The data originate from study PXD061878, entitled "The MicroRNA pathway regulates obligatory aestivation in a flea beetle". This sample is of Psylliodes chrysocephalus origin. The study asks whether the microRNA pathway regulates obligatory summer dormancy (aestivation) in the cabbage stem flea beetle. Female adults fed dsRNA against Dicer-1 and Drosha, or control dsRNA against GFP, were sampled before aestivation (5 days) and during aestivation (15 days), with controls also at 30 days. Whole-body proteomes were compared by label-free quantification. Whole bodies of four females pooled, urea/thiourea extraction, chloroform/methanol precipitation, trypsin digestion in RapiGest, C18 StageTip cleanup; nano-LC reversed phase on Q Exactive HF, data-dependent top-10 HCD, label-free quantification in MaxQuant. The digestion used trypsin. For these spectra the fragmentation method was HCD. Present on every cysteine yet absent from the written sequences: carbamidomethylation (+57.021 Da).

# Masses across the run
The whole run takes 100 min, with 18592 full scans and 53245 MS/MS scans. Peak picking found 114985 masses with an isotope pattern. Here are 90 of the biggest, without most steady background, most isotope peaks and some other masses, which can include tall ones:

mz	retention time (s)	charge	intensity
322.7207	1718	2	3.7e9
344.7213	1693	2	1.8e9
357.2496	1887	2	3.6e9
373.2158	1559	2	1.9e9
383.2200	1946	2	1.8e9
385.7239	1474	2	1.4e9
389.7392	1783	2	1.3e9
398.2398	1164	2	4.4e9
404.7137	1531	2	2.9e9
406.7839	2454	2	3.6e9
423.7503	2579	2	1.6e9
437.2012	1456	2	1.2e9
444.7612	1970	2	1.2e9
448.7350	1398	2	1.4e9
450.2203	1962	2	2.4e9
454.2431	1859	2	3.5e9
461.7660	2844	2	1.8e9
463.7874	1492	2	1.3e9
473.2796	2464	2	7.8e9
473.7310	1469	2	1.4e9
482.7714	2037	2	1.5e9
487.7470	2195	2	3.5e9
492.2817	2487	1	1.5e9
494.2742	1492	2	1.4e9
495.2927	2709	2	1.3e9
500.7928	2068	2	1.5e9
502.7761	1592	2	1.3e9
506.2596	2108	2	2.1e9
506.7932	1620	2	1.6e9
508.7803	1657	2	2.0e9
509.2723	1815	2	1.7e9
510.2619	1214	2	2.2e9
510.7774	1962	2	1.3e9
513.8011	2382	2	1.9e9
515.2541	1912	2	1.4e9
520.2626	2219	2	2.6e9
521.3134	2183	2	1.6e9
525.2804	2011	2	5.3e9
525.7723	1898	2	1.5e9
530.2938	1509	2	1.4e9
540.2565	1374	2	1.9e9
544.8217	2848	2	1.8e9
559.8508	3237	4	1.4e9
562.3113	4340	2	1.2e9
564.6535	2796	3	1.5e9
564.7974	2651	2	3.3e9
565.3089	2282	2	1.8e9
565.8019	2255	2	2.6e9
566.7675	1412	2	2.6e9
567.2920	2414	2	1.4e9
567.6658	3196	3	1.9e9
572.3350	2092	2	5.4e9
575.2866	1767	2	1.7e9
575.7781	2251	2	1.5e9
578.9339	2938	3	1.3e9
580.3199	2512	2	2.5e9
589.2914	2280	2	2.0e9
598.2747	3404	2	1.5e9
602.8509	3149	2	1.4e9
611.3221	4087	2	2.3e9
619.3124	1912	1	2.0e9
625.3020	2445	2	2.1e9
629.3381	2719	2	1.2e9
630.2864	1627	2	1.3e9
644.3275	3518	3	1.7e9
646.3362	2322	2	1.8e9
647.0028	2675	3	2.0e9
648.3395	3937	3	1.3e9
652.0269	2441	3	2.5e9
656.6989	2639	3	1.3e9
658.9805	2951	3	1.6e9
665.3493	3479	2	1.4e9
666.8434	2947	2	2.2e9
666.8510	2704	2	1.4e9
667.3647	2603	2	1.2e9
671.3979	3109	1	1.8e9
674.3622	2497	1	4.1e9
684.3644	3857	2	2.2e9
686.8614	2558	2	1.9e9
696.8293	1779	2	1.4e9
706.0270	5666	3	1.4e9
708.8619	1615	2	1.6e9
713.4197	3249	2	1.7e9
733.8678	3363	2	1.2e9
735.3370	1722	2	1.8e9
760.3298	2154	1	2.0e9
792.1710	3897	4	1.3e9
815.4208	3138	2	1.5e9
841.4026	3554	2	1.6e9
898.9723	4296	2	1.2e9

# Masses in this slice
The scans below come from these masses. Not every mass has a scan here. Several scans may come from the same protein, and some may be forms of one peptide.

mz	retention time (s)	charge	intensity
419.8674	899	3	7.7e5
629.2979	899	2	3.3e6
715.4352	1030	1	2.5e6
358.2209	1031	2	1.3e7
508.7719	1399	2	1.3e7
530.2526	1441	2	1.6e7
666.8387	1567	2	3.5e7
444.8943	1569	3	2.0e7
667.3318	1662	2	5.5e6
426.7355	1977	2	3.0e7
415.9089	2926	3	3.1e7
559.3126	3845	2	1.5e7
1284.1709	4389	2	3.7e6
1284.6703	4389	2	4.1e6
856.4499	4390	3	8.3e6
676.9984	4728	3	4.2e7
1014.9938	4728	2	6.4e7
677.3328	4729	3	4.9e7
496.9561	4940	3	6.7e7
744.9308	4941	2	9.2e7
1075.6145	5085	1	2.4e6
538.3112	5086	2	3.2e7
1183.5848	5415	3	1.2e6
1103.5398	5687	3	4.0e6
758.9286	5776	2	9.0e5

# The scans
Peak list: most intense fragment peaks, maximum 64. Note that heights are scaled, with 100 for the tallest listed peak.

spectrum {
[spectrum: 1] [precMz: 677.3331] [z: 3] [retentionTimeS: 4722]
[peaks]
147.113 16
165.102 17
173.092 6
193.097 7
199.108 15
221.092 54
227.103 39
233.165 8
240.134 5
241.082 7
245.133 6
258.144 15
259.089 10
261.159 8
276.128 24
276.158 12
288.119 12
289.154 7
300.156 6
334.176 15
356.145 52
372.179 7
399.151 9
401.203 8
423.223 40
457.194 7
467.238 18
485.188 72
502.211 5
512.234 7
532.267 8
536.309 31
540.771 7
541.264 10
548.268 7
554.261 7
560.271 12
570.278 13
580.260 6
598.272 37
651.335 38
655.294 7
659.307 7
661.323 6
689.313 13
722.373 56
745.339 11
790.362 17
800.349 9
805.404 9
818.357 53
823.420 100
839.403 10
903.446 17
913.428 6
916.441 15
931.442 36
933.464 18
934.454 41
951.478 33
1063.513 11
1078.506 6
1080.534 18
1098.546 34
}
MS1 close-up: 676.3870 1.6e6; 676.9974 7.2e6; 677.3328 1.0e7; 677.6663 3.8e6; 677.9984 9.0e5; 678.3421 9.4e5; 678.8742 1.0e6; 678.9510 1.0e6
Interpreted peaks: {"y1": 147.113, "internal TA": 173.092, "a2": 193.097, "internal PE-CO": 199.108, "b2": 221.092, "internal PE": 227.103, "internal IF-CO": 233.165, "y2-H2O": 258.144, "internal IF": 261.159, "y2": 276.158, "internal TAD": 288.119, "internal ADL": 300.156, "b3": 334.176, "internal PEE": 356.145, "internal EEI": 372.179, "internal TADL": 401.203, "y3": 423.223, "y8-H2O^2": 467.238, "internal PEEE": 485.188, "y4": 536.309, "y9-H2O^2": 540.771, "y9-NH3^2": 541.264, "b5": 560.271, "internal PEEEI": 598.272, "y5": 651.335, "a6": 661.323, "b6": 689.313, "y6": 722.373, "internal PEEEIF": 745.339, "a7": 790.362, "b7-H2O": 800.349, "y7-H2O": 805.404, "b7": 818.357, "y7": 823.420, "y14-H2O^2": 839.403, "a8": 903.446, "b8-H2O": 913.428, "b8": 931.442, "y16^2": 933.464, "y8-NH3": 934.454, "y8": 951.478, "b9": 1078.506, "y9-H2O": 1080.534, "y9": 1098.546}
Peptide matches: {"YGLPEEEIFQTADLFEK isolated at M+1": 0.99}

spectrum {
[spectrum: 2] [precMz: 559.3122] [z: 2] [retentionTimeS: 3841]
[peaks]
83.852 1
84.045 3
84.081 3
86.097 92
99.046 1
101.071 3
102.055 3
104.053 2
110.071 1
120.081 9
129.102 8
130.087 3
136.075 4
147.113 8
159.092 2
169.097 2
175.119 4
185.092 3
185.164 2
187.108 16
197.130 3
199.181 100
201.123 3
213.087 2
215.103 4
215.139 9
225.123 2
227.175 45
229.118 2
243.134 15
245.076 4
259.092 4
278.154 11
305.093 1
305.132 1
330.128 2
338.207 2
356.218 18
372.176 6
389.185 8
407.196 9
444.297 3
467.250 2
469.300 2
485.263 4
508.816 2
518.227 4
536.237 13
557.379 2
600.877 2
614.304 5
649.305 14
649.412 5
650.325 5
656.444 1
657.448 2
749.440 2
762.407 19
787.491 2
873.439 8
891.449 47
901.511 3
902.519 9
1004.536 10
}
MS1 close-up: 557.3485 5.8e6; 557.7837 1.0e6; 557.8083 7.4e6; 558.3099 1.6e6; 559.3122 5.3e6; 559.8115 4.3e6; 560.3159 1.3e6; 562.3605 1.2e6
Interpreted peaks: {"immonium E-H2O": 84.045, "immonium K-NH3": 84.081, "immonium L/I": 86.097, "immonium E": 102.055, "immonium M": 104.053, "y1-H2O": 129.102, "y1-NH3": 130.087, "y1": 147.113, "a2": 199.181, "internal LE-CO": 215.139, "internal LE-H2O": 225.123, "b2": 227.175, "internal LE": 243.134, "internal EE": 259.092, "y2": 278.154, "b3-H2O": 338.207, "b3": 356.218, "internal LEE": 372.176, "y3-H2O": 389.185, "y3": 407.196, "b4": 469.300, "internal ELLE": 485.263, "y4-H2O": 518.227, "y4": 536.237, "y6": 762.407, "y7-H2O": 873.439, "y7": 891.449, "y8": 1004.536}
Peptide matches: {"LLELLEEMK": 0.99}

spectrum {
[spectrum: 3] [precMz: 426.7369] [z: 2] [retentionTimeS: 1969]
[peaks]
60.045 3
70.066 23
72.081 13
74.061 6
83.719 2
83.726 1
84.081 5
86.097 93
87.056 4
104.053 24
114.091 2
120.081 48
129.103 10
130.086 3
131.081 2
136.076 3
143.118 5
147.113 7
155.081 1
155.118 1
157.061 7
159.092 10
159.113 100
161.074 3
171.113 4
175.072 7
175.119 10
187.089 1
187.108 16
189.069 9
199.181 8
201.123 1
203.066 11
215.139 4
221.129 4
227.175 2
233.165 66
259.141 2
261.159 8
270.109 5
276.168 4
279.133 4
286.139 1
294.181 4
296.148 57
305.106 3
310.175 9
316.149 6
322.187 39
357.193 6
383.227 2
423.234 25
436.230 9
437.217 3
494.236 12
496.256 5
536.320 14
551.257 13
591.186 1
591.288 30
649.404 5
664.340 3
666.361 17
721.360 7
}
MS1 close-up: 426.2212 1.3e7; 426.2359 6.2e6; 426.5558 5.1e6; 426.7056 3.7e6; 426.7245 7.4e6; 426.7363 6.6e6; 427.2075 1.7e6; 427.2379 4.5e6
Interpreted peaks: {"a1": 60.045, "immonium V": 72.081, "immonium K-NH3": 84.081, "immonium L/I": 86.097, "y1-H2O": 129.103, "y1-NH3": 130.086, "immonium Y": 136.076, "y1": 147.113, "immonium W": 159.092, "a2": 159.113, "b2": 187.108, "y2": 310.175, "internal GLW": 357.193, "y3": 496.256, "y5": 666.361}
Peptide matches: {"SVGLWYK": 0.65, "SDLIFTR isolated at M+1": 0.10, "something unlisted": 0.25}

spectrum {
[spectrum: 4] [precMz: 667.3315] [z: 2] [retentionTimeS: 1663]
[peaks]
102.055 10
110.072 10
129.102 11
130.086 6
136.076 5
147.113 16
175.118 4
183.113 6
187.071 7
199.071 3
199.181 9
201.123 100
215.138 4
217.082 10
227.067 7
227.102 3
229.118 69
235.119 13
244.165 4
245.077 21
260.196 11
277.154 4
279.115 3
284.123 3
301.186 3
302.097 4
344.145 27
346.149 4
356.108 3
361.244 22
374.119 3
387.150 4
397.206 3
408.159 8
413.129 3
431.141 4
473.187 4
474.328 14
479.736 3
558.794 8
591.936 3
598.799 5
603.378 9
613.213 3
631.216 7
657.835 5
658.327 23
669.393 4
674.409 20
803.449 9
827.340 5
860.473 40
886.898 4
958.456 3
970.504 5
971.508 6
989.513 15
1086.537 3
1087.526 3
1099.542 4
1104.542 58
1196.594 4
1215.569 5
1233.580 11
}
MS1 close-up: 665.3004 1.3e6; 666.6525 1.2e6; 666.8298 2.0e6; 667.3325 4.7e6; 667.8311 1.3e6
Interpreted peaks: {"immonium E": 102.055, "immonium H": 110.072, "y1-H2O": 129.102, "y1-NH3": 130.086, "y1": 147.113, "b2": 235.119, "y2": 244.165, "y3": 301.186, "b3-H2O": 346.149, "y11^2": 598.799, "prec-H2O^2": 658.327, "y7": 669.393, "y9": 970.504, "y9 13C": 971.508, "y10": 1099.542, "y11": 1196.594}
Peptide matches: {"HPEWN[+0.9840]GPTLGPK": 0.85, "something unlisted": 0.15}

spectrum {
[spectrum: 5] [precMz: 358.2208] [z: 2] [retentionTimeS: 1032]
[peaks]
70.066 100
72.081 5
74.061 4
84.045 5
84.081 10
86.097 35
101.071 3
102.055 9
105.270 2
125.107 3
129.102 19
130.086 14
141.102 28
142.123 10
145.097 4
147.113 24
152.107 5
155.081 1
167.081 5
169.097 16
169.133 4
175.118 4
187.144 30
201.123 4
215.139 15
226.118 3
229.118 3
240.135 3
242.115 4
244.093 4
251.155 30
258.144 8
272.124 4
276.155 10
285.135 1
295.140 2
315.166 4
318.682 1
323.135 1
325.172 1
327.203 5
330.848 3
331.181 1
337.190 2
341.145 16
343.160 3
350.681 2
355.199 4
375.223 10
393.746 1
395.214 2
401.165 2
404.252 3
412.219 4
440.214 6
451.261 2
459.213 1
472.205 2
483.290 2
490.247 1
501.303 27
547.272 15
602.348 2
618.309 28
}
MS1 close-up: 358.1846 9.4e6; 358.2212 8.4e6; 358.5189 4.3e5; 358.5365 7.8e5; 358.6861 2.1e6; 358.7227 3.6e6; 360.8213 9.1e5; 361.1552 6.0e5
Interpreted peaks: {"immonium P": 70.066, "immonium T": 74.061, "immonium K-NH3": 84.081, "immonium L/I": 86.097, "y1-H2O": 129.102, "y1-NH3": 130.086, "y1": 147.113, "internal PG": 155.081, "a2": 187.144, "internal SI": 201.123, "b2": 215.139, "internal GSI-H2O": 240.135, "internal PGS": 242.115, "y5^2": 251.155, "internal GSI": 258.144, "internal TPGS": 343.160, "internal PGSI": 355.199, "y4": 404.252, "y5-H2O": 483.290, "y5": 501.303, "y6": 602.348}
Peptide matches: {"LTPGSIK": 0.90}

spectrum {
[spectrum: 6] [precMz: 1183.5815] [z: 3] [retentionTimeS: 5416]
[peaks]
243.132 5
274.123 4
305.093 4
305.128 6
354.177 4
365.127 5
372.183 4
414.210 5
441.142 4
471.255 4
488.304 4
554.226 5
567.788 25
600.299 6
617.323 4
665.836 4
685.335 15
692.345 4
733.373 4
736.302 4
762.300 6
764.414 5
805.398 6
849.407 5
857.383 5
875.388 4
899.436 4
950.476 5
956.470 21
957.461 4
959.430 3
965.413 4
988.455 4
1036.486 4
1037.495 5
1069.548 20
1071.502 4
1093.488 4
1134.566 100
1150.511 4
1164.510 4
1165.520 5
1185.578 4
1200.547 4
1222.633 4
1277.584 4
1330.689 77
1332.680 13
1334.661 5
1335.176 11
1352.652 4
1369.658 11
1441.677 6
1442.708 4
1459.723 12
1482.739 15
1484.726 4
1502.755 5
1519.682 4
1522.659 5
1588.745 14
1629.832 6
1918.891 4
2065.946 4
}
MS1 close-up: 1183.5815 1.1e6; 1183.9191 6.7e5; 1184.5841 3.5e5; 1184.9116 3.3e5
Interpreted peaks: {"internal LE": 243.132, "b3-H2O": 354.177, "internal FGC": 365.127, "b3": 372.183, "internal INW": 414.210, "b4": 471.255, "y4": 488.304, "y10^2": 567.788, "b5": 600.299, "y11^2": 617.323, "y12^2": 665.836, "b11^2": 685.335, "b12-NH3^2": 733.373, "y6": 764.414, "b7": 857.383, "y8": 950.476, "b8": 956.470, "b17-NH3^2": 1036.486, "y9": 1037.495, "b9": 1069.548, "y10": 1134.566, "y12": 1330.689, "b11-NH3": 1352.652, "b11": 1369.658, "y13-NH3": 1442.708, "y13": 1459.723, "b12": 1482.739, "y14": 1588.745, "b13": 1629.832, "y17": 1918.891, "y18": 2065.946}
Peptide matches: {"NKEVEQEVINWIFGCLEEPVPSGEFEDILK isolated at M+1": 0.99}

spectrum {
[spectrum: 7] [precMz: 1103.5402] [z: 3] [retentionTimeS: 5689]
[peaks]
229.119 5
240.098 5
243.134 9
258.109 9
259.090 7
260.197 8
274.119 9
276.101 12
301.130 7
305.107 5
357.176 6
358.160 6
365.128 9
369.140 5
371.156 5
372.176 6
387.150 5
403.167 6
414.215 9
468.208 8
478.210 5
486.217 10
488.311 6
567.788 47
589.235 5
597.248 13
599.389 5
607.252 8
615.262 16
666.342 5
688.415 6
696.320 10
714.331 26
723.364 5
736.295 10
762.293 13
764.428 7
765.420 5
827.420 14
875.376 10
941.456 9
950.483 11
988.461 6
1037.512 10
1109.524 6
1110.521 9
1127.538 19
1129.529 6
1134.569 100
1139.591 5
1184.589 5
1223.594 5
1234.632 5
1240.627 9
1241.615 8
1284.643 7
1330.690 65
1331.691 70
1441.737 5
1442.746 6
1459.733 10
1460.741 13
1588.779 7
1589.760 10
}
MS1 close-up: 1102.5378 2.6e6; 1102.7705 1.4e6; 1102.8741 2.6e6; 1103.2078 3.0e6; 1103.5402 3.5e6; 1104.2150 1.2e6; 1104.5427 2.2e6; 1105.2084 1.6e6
Interpreted peaks: {"b2": 229.119, "internal EQ-H2O": 240.098, "internal LE": 243.134, "internal EQ": 258.109, "y2": 260.197, "internal NW": 301.130, "internal VEQ": 357.176, "b3": 358.160, "internal FGC": 365.128, "internal EQE-H2O": 369.140, "internal PSGE": 371.156, "internal LEE": 372.176, "internal EQE": 387.150, "internal CLE": 403.167, "internal INW": 414.215, "b4-H2O": 468.208, "internal IFGC": 478.210, "b4": 486.217, "y4": 488.311, "y10^2": 567.788, "b5-H2O": 597.248, "b5": 615.262, "b6-H2O": 696.320, "b6": 714.331, "y6": 764.428, "b7": 827.420, "b8": 941.456, "y8": 950.483, "y9": 1037.512, "b9-H2O": 1109.524, "b9-NH3": 1110.521, "b9": 1127.538, "y10": 1134.569, "b10-NH3": 1223.594, "b10": 1240.627, "y12": 1330.690, "y12 13C": 1331.691, "y13-H2O": 1441.737, "y13-H2O 13C": 1442.746, "y13": 1459.733, "y13 13C": 1460.741, "y14": 1588.779}
Peptide matches: {"EVEQEVINWIFGCLEEPVPSGEFEDILK isolated at M+3": 0.99}

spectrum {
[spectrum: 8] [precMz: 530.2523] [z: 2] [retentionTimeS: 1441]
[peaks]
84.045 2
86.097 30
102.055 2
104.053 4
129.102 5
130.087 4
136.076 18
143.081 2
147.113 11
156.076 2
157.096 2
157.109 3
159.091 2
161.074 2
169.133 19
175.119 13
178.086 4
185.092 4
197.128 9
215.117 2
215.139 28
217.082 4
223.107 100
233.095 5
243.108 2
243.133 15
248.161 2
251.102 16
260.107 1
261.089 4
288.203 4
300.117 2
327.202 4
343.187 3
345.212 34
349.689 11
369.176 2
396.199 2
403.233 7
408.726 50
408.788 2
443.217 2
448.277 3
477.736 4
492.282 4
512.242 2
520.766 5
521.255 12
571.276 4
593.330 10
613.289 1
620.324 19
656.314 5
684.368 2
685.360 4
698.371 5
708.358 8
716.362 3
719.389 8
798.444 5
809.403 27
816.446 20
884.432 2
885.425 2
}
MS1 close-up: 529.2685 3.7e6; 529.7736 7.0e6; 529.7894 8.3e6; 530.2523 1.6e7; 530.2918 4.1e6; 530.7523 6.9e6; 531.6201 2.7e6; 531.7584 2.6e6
Interpreted peaks: {"y1-H2O": 129.102, "y1-NH3": 130.087, "immonium Y": 136.076, "y1": 147.113, "internal TD": 217.082, "a2": 223.107, "b2-H2O": 233.095, "y2": 248.161, "b2": 251.102, "y3-H2O": 327.202, "y3": 345.212, "y7-H2O^2": 396.199, "y8-H2O^2": 477.736, "y4": 492.282, "y5": 593.330, "y6": 708.358, "y7": 809.403}
Peptide matches: {"SYTDTFPTK": 0.99}
Further peaks fit a co-eluting peptide: LEPVGDSTLK [z=2] - b2 243.133, y4 448.277, y6 620.324, y7 719.389, y8 816.446

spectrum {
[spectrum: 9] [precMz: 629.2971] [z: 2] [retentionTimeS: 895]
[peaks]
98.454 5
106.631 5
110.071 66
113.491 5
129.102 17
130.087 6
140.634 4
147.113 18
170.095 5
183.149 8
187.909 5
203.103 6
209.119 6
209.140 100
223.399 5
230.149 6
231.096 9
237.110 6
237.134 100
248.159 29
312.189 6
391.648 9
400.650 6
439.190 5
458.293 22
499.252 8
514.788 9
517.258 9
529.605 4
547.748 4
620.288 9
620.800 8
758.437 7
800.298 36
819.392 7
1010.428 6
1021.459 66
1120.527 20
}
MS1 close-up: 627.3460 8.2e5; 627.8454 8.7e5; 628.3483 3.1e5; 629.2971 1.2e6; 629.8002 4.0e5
Interpreted peaks: {"immonium H": 110.071, "y1-H2O": 129.102, "y1-NH3": 130.087, "y1": 147.113, "a2": 209.140, "y2-H2O": 230.149, "b2": 237.134, "y2": 248.159, "internal PIT": 312.189, "b7-H2O^2": 391.648, "b7^2": 400.650, "b4": 439.190, "y4": 458.293, "prec-H2O^2": 620.288, "b7": 800.298, "y7": 819.392, "b9": 1010.428, "y9": 1021.459, "y10": 1120.527}
Peptide matches: {"HVSDCSNPITK": 0.99}

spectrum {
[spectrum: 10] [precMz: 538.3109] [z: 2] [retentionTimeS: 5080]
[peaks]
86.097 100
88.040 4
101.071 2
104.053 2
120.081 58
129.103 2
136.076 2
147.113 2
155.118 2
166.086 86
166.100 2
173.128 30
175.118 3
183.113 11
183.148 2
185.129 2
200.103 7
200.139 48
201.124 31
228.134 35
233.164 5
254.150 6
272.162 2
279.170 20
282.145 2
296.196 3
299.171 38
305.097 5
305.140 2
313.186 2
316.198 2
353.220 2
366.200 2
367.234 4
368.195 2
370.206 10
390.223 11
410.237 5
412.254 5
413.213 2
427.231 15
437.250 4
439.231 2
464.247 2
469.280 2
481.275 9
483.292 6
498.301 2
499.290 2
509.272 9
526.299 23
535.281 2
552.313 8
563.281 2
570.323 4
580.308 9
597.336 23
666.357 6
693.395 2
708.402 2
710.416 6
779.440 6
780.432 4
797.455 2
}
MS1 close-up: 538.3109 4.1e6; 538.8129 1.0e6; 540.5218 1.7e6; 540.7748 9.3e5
Interpreted peaks: {"immonium L/I": 86.097, "immonium Q": 101.071, "immonium F": 120.081, "y1": 166.086, "internal IS-CO": 173.128, "internal IS-H2O": 183.113, "internal IA": 185.129, "internal AQ": 200.103, "a2": 200.139, "internal IS": 201.124, "b2": 228.134, "internal AIS-H2O": 254.150, "internal AIS": 272.162, "y2": 279.170, "b3-NH3": 282.145, "b3": 299.171, "internal IAQ": 313.186, "y3": 366.200, "internal AQVA": 370.206, "internal IAQV": 412.254, "b4": 427.231, "a5": 498.301, "b5-NH3": 509.272, "b5": 526.299, "b6-NH3": 580.308, "b6": 597.336, "b7-NH3": 693.395, "b7": 710.416, "b8-H2O": 779.440, "b8-NH3": 780.432, "b8": 797.455}
Peptide matches: {"NIAQVAISLF": 0.99}

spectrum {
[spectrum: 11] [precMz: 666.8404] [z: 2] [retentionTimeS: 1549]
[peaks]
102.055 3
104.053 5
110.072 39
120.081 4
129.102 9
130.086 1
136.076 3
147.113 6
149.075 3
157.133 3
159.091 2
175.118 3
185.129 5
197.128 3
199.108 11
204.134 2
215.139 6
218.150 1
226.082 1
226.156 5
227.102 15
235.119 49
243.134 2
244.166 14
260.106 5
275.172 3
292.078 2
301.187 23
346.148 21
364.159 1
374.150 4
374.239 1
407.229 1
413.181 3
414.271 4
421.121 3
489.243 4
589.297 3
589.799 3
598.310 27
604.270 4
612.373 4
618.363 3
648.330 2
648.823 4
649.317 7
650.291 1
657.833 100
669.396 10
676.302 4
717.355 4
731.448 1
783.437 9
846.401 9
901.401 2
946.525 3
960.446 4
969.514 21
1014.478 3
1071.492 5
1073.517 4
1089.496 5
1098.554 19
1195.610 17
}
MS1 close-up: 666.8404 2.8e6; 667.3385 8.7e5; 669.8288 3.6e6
Compared with scan 4, the neutral mass is about 0.98 Da lighter. Recurring here: that scan's b2, y1, y2, y3 and y7. Moved by the same mass, divided by the ion's charge: scan 4's y9 to 969.514, y10 to 1098.554, y11 to 1195.610, y11^2 to 598.310.
Interpreted peaks: {"immonium E": 102.055, "immonium H": 110.072, "y1-H2O": 129.102, "y1-NH3": 130.086, "y1": 147.113, "immonium W": 159.091, "internal TL-H2O": 197.128, "internal PT": 199.108, "internal TL": 215.139, "y2-H2O": 226.156, "internal PE": 227.102, "b2": 235.119, "y2": 244.166, "y3": 301.187, "b3-H2O": 346.148, "b3": 364.159, "internal PEW": 413.181, "y4": 414.271, "y11-NH3^2": 589.799, "y11^2": 598.310, "y6": 612.373, "prec-H2O^2": 657.833, "y7": 669.396, "y8": 783.437, "b8-H2O": 901.401, "y9": 969.514, "b9-H2O": 1014.478, "b10-H2O": 1071.492, "y10": 1098.554, "y11": 1195.610}
Peptide matches: {"HPEWNGPTLGPK": 0.99}

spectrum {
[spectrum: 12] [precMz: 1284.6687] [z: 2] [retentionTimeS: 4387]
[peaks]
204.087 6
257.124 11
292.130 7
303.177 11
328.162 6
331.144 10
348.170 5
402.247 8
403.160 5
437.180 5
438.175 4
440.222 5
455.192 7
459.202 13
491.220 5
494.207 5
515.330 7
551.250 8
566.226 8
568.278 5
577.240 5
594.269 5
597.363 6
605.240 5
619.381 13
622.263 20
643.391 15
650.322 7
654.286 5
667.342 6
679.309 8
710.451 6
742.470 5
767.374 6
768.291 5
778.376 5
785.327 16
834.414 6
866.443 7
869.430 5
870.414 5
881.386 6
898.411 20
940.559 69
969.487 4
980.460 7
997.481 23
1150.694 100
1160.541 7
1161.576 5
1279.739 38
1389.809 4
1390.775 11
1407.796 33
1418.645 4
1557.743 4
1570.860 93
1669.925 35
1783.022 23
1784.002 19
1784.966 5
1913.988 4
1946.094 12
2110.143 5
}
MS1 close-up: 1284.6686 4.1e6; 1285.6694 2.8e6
Interpreted peaks: {"internal QQ": 257.124, "internal QY": 292.130, "y2": 303.177, "internal AQQ": 328.162, "b3": 331.144, "y3": 402.247, "internal YYL": 440.222, "internal QYY": 455.192, "b4": 459.202, "y4": 515.330, "internal QYYL": 568.278, "a5": 594.269, "b5-NH3": 605.240, "b5": 622.263, "y5": 643.391, "b6": 785.327, "a7": 870.414, "b7-NH3": 881.386, "b7": 898.411, "y8": 940.559, "a8": 969.487, "b8-NH3": 980.460, "b8": 997.481, "y10": 1150.694, "b9": 1160.541, "y11": 1279.739, "y12-NH3": 1390.775, "y12": 1407.796, "y13": 1570.860, "y14": 1669.925, "y15": 1783.022}
Peptide matches: {"MAQQYYLVYQEPIPTVQLVQR isolated at M+1": 0.99}

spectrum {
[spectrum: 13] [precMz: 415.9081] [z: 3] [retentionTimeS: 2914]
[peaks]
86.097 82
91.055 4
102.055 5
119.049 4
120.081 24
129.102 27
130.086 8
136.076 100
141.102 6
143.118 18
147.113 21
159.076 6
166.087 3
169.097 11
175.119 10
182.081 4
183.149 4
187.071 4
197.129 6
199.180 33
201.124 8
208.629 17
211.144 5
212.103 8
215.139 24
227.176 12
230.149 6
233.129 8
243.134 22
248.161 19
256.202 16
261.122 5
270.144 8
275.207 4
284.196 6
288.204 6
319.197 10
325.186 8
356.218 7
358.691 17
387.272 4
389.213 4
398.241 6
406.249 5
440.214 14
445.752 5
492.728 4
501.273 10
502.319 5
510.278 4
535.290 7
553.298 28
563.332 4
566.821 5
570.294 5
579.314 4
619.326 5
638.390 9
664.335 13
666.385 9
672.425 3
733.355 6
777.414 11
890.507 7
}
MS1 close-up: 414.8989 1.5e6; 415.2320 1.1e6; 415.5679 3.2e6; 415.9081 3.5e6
Against scan 2, the neutral mass is about 128.09 Da heavier. The peaks in common include that scan's b2, b3 and y1. Shifted by that mass: scan 2's y2 to 406.249 (y3 here), y3 to 535.290 (y4 here), y4 to 664.335 (y5 here), y6 to 890.507 (y7 here).
Interpreted peaks: {"immonium L/I": 86.097, "immonium E": 102.055, "y1-H2O": 129.102, "y1-NH3": 130.086, "y1": 147.113, "a2": 199.180, "b2": 227.176, "y2": 275.207, "b3": 356.218, "y6^2": 389.213, "y3": 406.249, "y7^2": 445.752, "y8-H2O^2": 501.273, "y8^2": 510.278, "y4": 535.290, "y9^2": 566.821, "y5": 664.335, "y6": 777.414, "y7": 890.507}
Peptide matches: {"LLELLEEMKK": 0.99}

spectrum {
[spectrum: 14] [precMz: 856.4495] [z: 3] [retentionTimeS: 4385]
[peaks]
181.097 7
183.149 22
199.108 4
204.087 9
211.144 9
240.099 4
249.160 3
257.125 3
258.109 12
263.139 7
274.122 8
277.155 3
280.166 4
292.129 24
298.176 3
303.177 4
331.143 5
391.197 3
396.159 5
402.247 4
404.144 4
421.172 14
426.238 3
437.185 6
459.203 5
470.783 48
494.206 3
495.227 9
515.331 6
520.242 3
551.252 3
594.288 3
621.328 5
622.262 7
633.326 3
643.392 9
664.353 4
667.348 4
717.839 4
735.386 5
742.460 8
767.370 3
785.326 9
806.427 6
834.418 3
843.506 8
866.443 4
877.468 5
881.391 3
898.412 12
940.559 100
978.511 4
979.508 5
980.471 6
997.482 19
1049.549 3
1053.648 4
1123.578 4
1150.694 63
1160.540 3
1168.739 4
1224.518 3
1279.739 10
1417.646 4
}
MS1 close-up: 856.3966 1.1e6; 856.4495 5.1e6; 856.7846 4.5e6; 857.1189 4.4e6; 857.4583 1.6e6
Interpreted peaks: {"internal PT-H2O": 181.097, "internal PI-CO": 183.149, "internal PT": 199.108, "internal PI": 211.144, "internal QE-H2O": 240.099, "internal YL-CO": 249.160, "internal QQ": 257.125, "internal QE": 258.109, "internal VY": 263.139, "internal YL": 277.155, "internal PTV-H2O": 280.166, "internal QY": 292.129, "internal PTV": 298.176, "y2": 303.177, "b3": 331.143, "internal VYQ": 391.197, "y3": 402.247, "internal YQE": 421.172, "internal PTVQ": 426.238, "b4": 459.203, "y8^2": 470.783, "y4": 515.331, "internal VYQE": 520.242, "b5": 622.262, "y5": 643.392, "y6": 742.460, "b6": 785.326, "y7": 843.506, "b7-NH3": 881.391, "b7": 898.412, "y8": 940.559, "b8": 997.482, "y9": 1053.648, "y10": 1150.694, "b9": 1160.540, "y11": 1279.739, "b11": 1417.646}
Peptide matches: {"MAQQYYLVYQEPIPTVQLVQR": 0.99}

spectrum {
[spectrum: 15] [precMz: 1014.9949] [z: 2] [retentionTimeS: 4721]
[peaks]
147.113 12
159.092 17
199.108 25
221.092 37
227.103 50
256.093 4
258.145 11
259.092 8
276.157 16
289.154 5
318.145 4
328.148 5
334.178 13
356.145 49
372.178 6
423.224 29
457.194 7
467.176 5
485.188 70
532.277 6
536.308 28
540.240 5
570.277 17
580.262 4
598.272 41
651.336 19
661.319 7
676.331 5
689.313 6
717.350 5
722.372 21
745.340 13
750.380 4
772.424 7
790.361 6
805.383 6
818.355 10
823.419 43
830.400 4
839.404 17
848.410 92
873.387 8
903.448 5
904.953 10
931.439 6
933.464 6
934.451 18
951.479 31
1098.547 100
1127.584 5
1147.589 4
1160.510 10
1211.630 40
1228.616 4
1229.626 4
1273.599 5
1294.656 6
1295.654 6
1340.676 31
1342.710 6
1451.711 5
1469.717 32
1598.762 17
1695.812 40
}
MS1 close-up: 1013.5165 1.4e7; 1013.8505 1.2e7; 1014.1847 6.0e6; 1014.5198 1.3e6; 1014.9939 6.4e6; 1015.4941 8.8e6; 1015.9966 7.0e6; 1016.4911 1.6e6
Interpreted peaks: {"y1": 147.113, "internal PE-CO": 199.108, "b2": 221.092, "internal PE": 227.103, "y2-H2O": 258.145, "internal EE": 259.092, "y2": 276.157, "b3": 334.178, "internal PEE": 356.145, "internal EEI": 372.178, "y3": 423.224, "internal PEEE": 485.188, "y4": 536.308, "internal PEEEI": 598.272, "y5": 651.336, "a6": 661.319, "b6": 689.313, "y6": 722.372, "internal PEEEIF": 745.340, "a7": 790.361, "b7": 818.355, "y7": 823.419, "y14-H2O^2": 839.404, "y14^2": 848.410, "a8": 903.448, "y15^2": 904.953, "b8": 931.439, "y16^2": 933.464, "y8-NH3": 934.451, "y8": 951.479, "y9": 1098.547, "y10": 1211.630, "y11": 1340.676, "y12-H2O": 1451.711, "y12": 1469.717, "y13": 1598.762, "y14": 1695.812}
Peptide matches: {"YGLPEEEIFQTADLFEK": 0.99}

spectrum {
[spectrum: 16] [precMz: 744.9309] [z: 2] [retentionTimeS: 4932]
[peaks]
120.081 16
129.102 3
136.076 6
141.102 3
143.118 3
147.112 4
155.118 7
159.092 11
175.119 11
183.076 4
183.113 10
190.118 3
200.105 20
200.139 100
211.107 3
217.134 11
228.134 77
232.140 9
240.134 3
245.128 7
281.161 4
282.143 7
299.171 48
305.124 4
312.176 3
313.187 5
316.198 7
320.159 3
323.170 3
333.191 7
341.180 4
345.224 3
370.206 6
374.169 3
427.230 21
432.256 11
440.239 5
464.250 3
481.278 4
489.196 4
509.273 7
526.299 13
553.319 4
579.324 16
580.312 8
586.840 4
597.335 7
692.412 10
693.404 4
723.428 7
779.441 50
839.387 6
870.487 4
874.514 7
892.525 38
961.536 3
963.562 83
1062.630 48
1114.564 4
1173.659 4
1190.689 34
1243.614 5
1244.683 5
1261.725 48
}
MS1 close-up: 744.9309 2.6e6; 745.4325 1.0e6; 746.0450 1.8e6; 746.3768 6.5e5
Against scan 10, the neutral mass is about 413.24 Da heavier. Shared peaks include scan 10's b2, b3, b4, b5 and b6. Shifted by that mass: scan 10's y1 to 579.324 (y5 here), y2 to 692.412 (y6 here), y3 to 779.441 (y7 here).
Interpreted peaks: {"immonium F": 120.081, "y1": 175.119, "a2": 200.139, "b2-NH3": 211.107, "b2": 228.134, "y2": 232.140, "b3-H2O": 281.161, "b3-NH3": 282.143, "b3": 299.171, "internal IAQ": 313.187, "y3": 345.224, "internal AQVA": 370.206, "b4": 427.230, "y4": 432.256, "b5-NH3": 509.273, "b5": 526.299, "y5": 579.324, "b6-NH3": 580.312, "y11-H2O^2": 586.840, "b6": 597.335, "y6": 692.412, "y7": 779.441, "y8-H2O": 874.514, "y8": 892.525, "y9": 963.562, "y10": 1062.630, "y11-NH3": 1173.659, "y11": 1190.689, "y12": 1261.725}
Peptide matches: {"NIAQVAISLFSLGR": 0.99}

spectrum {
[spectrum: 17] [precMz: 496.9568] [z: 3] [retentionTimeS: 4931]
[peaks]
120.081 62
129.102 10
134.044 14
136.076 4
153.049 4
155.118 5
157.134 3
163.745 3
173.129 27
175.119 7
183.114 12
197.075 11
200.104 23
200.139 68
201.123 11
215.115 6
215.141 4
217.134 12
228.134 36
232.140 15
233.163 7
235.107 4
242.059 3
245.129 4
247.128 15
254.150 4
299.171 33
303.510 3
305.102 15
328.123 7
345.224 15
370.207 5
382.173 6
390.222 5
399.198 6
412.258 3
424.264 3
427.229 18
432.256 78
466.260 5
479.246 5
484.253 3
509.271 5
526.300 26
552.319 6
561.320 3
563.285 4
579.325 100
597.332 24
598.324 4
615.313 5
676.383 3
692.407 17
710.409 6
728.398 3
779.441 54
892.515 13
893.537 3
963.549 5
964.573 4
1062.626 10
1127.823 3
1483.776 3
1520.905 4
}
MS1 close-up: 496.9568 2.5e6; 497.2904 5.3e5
Same neutral mass as scan 16, in a different charge state and at about the same time. Shared peaks include that scan's y2, y3, y4, y5, y6, y7, y8 and y10.
Interpreted peaks: {"immonium F": 120.081, "internal IS-CO": 173.129, "y1": 175.119, "internal IS-H2O": 183.114, "internal AQ": 200.104, "a2": 200.139, "internal IS": 201.123, "y2-NH3": 215.115, "b2": 228.134, "y2": 232.140, "internal FS": 235.107, "b3": 299.171, "y3": 345.224, "internal AQVA": 370.207, "y7^2": 390.222, "internal IAQV": 412.258, "b4": 427.229, "y4": 432.256, "b5-NH3": 509.271, "b5": 526.300, "y5": 579.325, "b6": 597.332, "y6": 692.407, "y7": 779.441, "y8": 892.515, "y10": 1062.626}
Peptide matches: {"NIAQVAISLFSLGR": 0.99}

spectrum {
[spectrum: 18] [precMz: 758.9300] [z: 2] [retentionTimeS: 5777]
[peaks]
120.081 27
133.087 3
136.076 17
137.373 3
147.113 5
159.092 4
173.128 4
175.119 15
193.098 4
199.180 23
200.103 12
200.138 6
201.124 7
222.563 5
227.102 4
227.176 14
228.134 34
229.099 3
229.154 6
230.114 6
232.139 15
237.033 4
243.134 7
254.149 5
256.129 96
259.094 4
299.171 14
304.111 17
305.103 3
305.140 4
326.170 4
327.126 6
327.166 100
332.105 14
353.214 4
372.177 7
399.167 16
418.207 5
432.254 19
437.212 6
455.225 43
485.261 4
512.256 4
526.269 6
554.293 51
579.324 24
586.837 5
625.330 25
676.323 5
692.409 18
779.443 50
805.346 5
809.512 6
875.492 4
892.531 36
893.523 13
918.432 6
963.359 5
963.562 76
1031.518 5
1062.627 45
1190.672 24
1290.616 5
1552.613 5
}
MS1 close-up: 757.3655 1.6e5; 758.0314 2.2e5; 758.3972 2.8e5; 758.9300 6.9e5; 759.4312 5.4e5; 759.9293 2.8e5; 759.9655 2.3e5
Against scan 17, this peptide measures about 28.00 Da heavier. Recurring here: that scan's y1, y2, y4, y5, y6, y7, y8 and y10. Moved by the same mass: scan 17's b2 to 256.129, b3 to 327.166, b4 to 455.225, b5 to 554.293, b6 to 625.330.
Interpreted peaks: {"immonium F": 120.081, "internal IS-CO": 173.128, "y1": 175.119, "internal AQ": 200.103, "internal IS": 201.124, "a2": 228.134, "y2": 232.139, "b2": 256.129, "a3": 299.171, "b3": 327.166, "y4": 432.254, "b4-H2O": 437.212, "b4": 455.225, "b5": 554.293, "y5": 579.324, "y11-H2O^2": 586.837, "b6": 625.330, "y6": 692.409, "y7": 779.443, "y8-NH3": 875.492, "y8": 892.531, "y9": 963.562, "y10": 1062.627}
Peptide matches: {"[+27.9949]-NIAQVAISLFSLGR": 0.90}

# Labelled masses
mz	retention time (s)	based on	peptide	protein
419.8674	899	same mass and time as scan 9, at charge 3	HVSDCSNPITK	Uncharacterized protein (A0A9P0CLK4)
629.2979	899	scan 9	HVSDCSNPITK	Uncharacterized protein (A0A9P0CLK4)
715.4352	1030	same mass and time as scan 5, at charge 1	LTPGSIK	Calponin-homology (CH) domain-containing protein (A0A9P0CT23)
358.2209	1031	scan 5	LTPGSIK	Calponin-homology (CH) domain-containing protein (A0A9P0CT23)
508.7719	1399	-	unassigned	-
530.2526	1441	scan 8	SYTDTFPTK	Uncharacterized protein (A0A9P0CLK4)
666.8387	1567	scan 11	HPEWNGPTLGPK	Calponin-homology (CH) domain-containing protein (A0A9P0CT23)
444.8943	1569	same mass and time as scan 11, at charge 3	HPEWNGPTLGPK	Calponin-homology (CH) domain-containing protein (A0A9P0CT23)
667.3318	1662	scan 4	HPEWN[+0.9840]GPTLGPK	Calponin-homology (CH) domain-containing protein (A0A9P0CT23)
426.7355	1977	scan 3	SVGLWYK (uncertain)	Uncharacterized protein (A0A9P0CLK4), if the peptide is right
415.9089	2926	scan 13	LLELLEEMKK	Uncharacterized protein (A0A9P0CLK4)
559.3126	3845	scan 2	LLELLEEMK	Uncharacterized protein (A0A9P0CLK4)
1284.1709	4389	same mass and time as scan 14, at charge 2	MAQQYYLVYQEPIPTVQLVQR	Proteasome subunit alpha type (A0A9P0CMX5)
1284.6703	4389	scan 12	MAQQYYLVYQEPIPTVQLVQR isolated at M+1	Proteasome subunit alpha type (A0A9P0CMX5)
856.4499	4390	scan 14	MAQQYYLVYQEPIPTVQLVQR	Proteasome subunit alpha type (A0A9P0CMX5)
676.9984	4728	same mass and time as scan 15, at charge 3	YGLPEEEIFQTADLFEK	Calponin-homology (CH) domain-containing protein (A0A9P0CT23)
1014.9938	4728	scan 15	YGLPEEEIFQTADLFEK	Calponin-homology (CH) domain-containing protein (A0A9P0CT23)
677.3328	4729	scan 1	YGLPEEEIFQTADLFEK isolated at M+1	Calponin-homology (CH) domain-containing protein (A0A9P0CT23)
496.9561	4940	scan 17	NIAQVAISLFSLGR	Calponin-homology (CH) domain-containing protein (A0A9P0CT23)
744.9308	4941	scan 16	NIAQVAISLFSLGR	Calponin-homology (CH) domain-containing protein (A0A9P0CT23)
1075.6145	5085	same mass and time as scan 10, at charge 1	NIAQVAISLF	Calponin-homology (CH) domain-containing protein (A0A9P0CT23)
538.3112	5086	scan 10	NIAQVAISLF	Calponin-homology (CH) domain-containing protein (A0A9P0CT23)
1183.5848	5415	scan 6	NKEVEQEVINWIFGCLEEPVPSGEFEDILK isolated at M+1	Calponin-homology (CH) domain-containing protein (A0A9P0CT23)
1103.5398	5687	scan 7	EVEQEVINWIFGCLEEPVPSGEFEDILK isolated at M+3	Calponin-homology (CH) domain-containing protein (A0A9P0CT23)
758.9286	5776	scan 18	[+27.9949]-NIAQVAISLFSLGR	Calponin-homology (CH) domain-containing protein (A0A9P0CT23)

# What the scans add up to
- Scans 1, 4, 5, 6, 7, 10, 11, 15, 16, 17 and 18: 7 peptides of Calponin-homology (CH) domain-containing protein (PSYICH_LOCUS6428, A0A9P0CT23). These scans cover residues 5-34, 46-52, 77-93, 95-108 and 113-124 of its 169 residues.
- Scans 2, 8, 9 and 13: 4 peptides of Uncharacterized protein (PSYICH_LOCUS2394, A0A9P0CLK4). These scans cover residues 60-69, 181-189 and 207-217 of its 244 residues. Scan 3 may belong here too.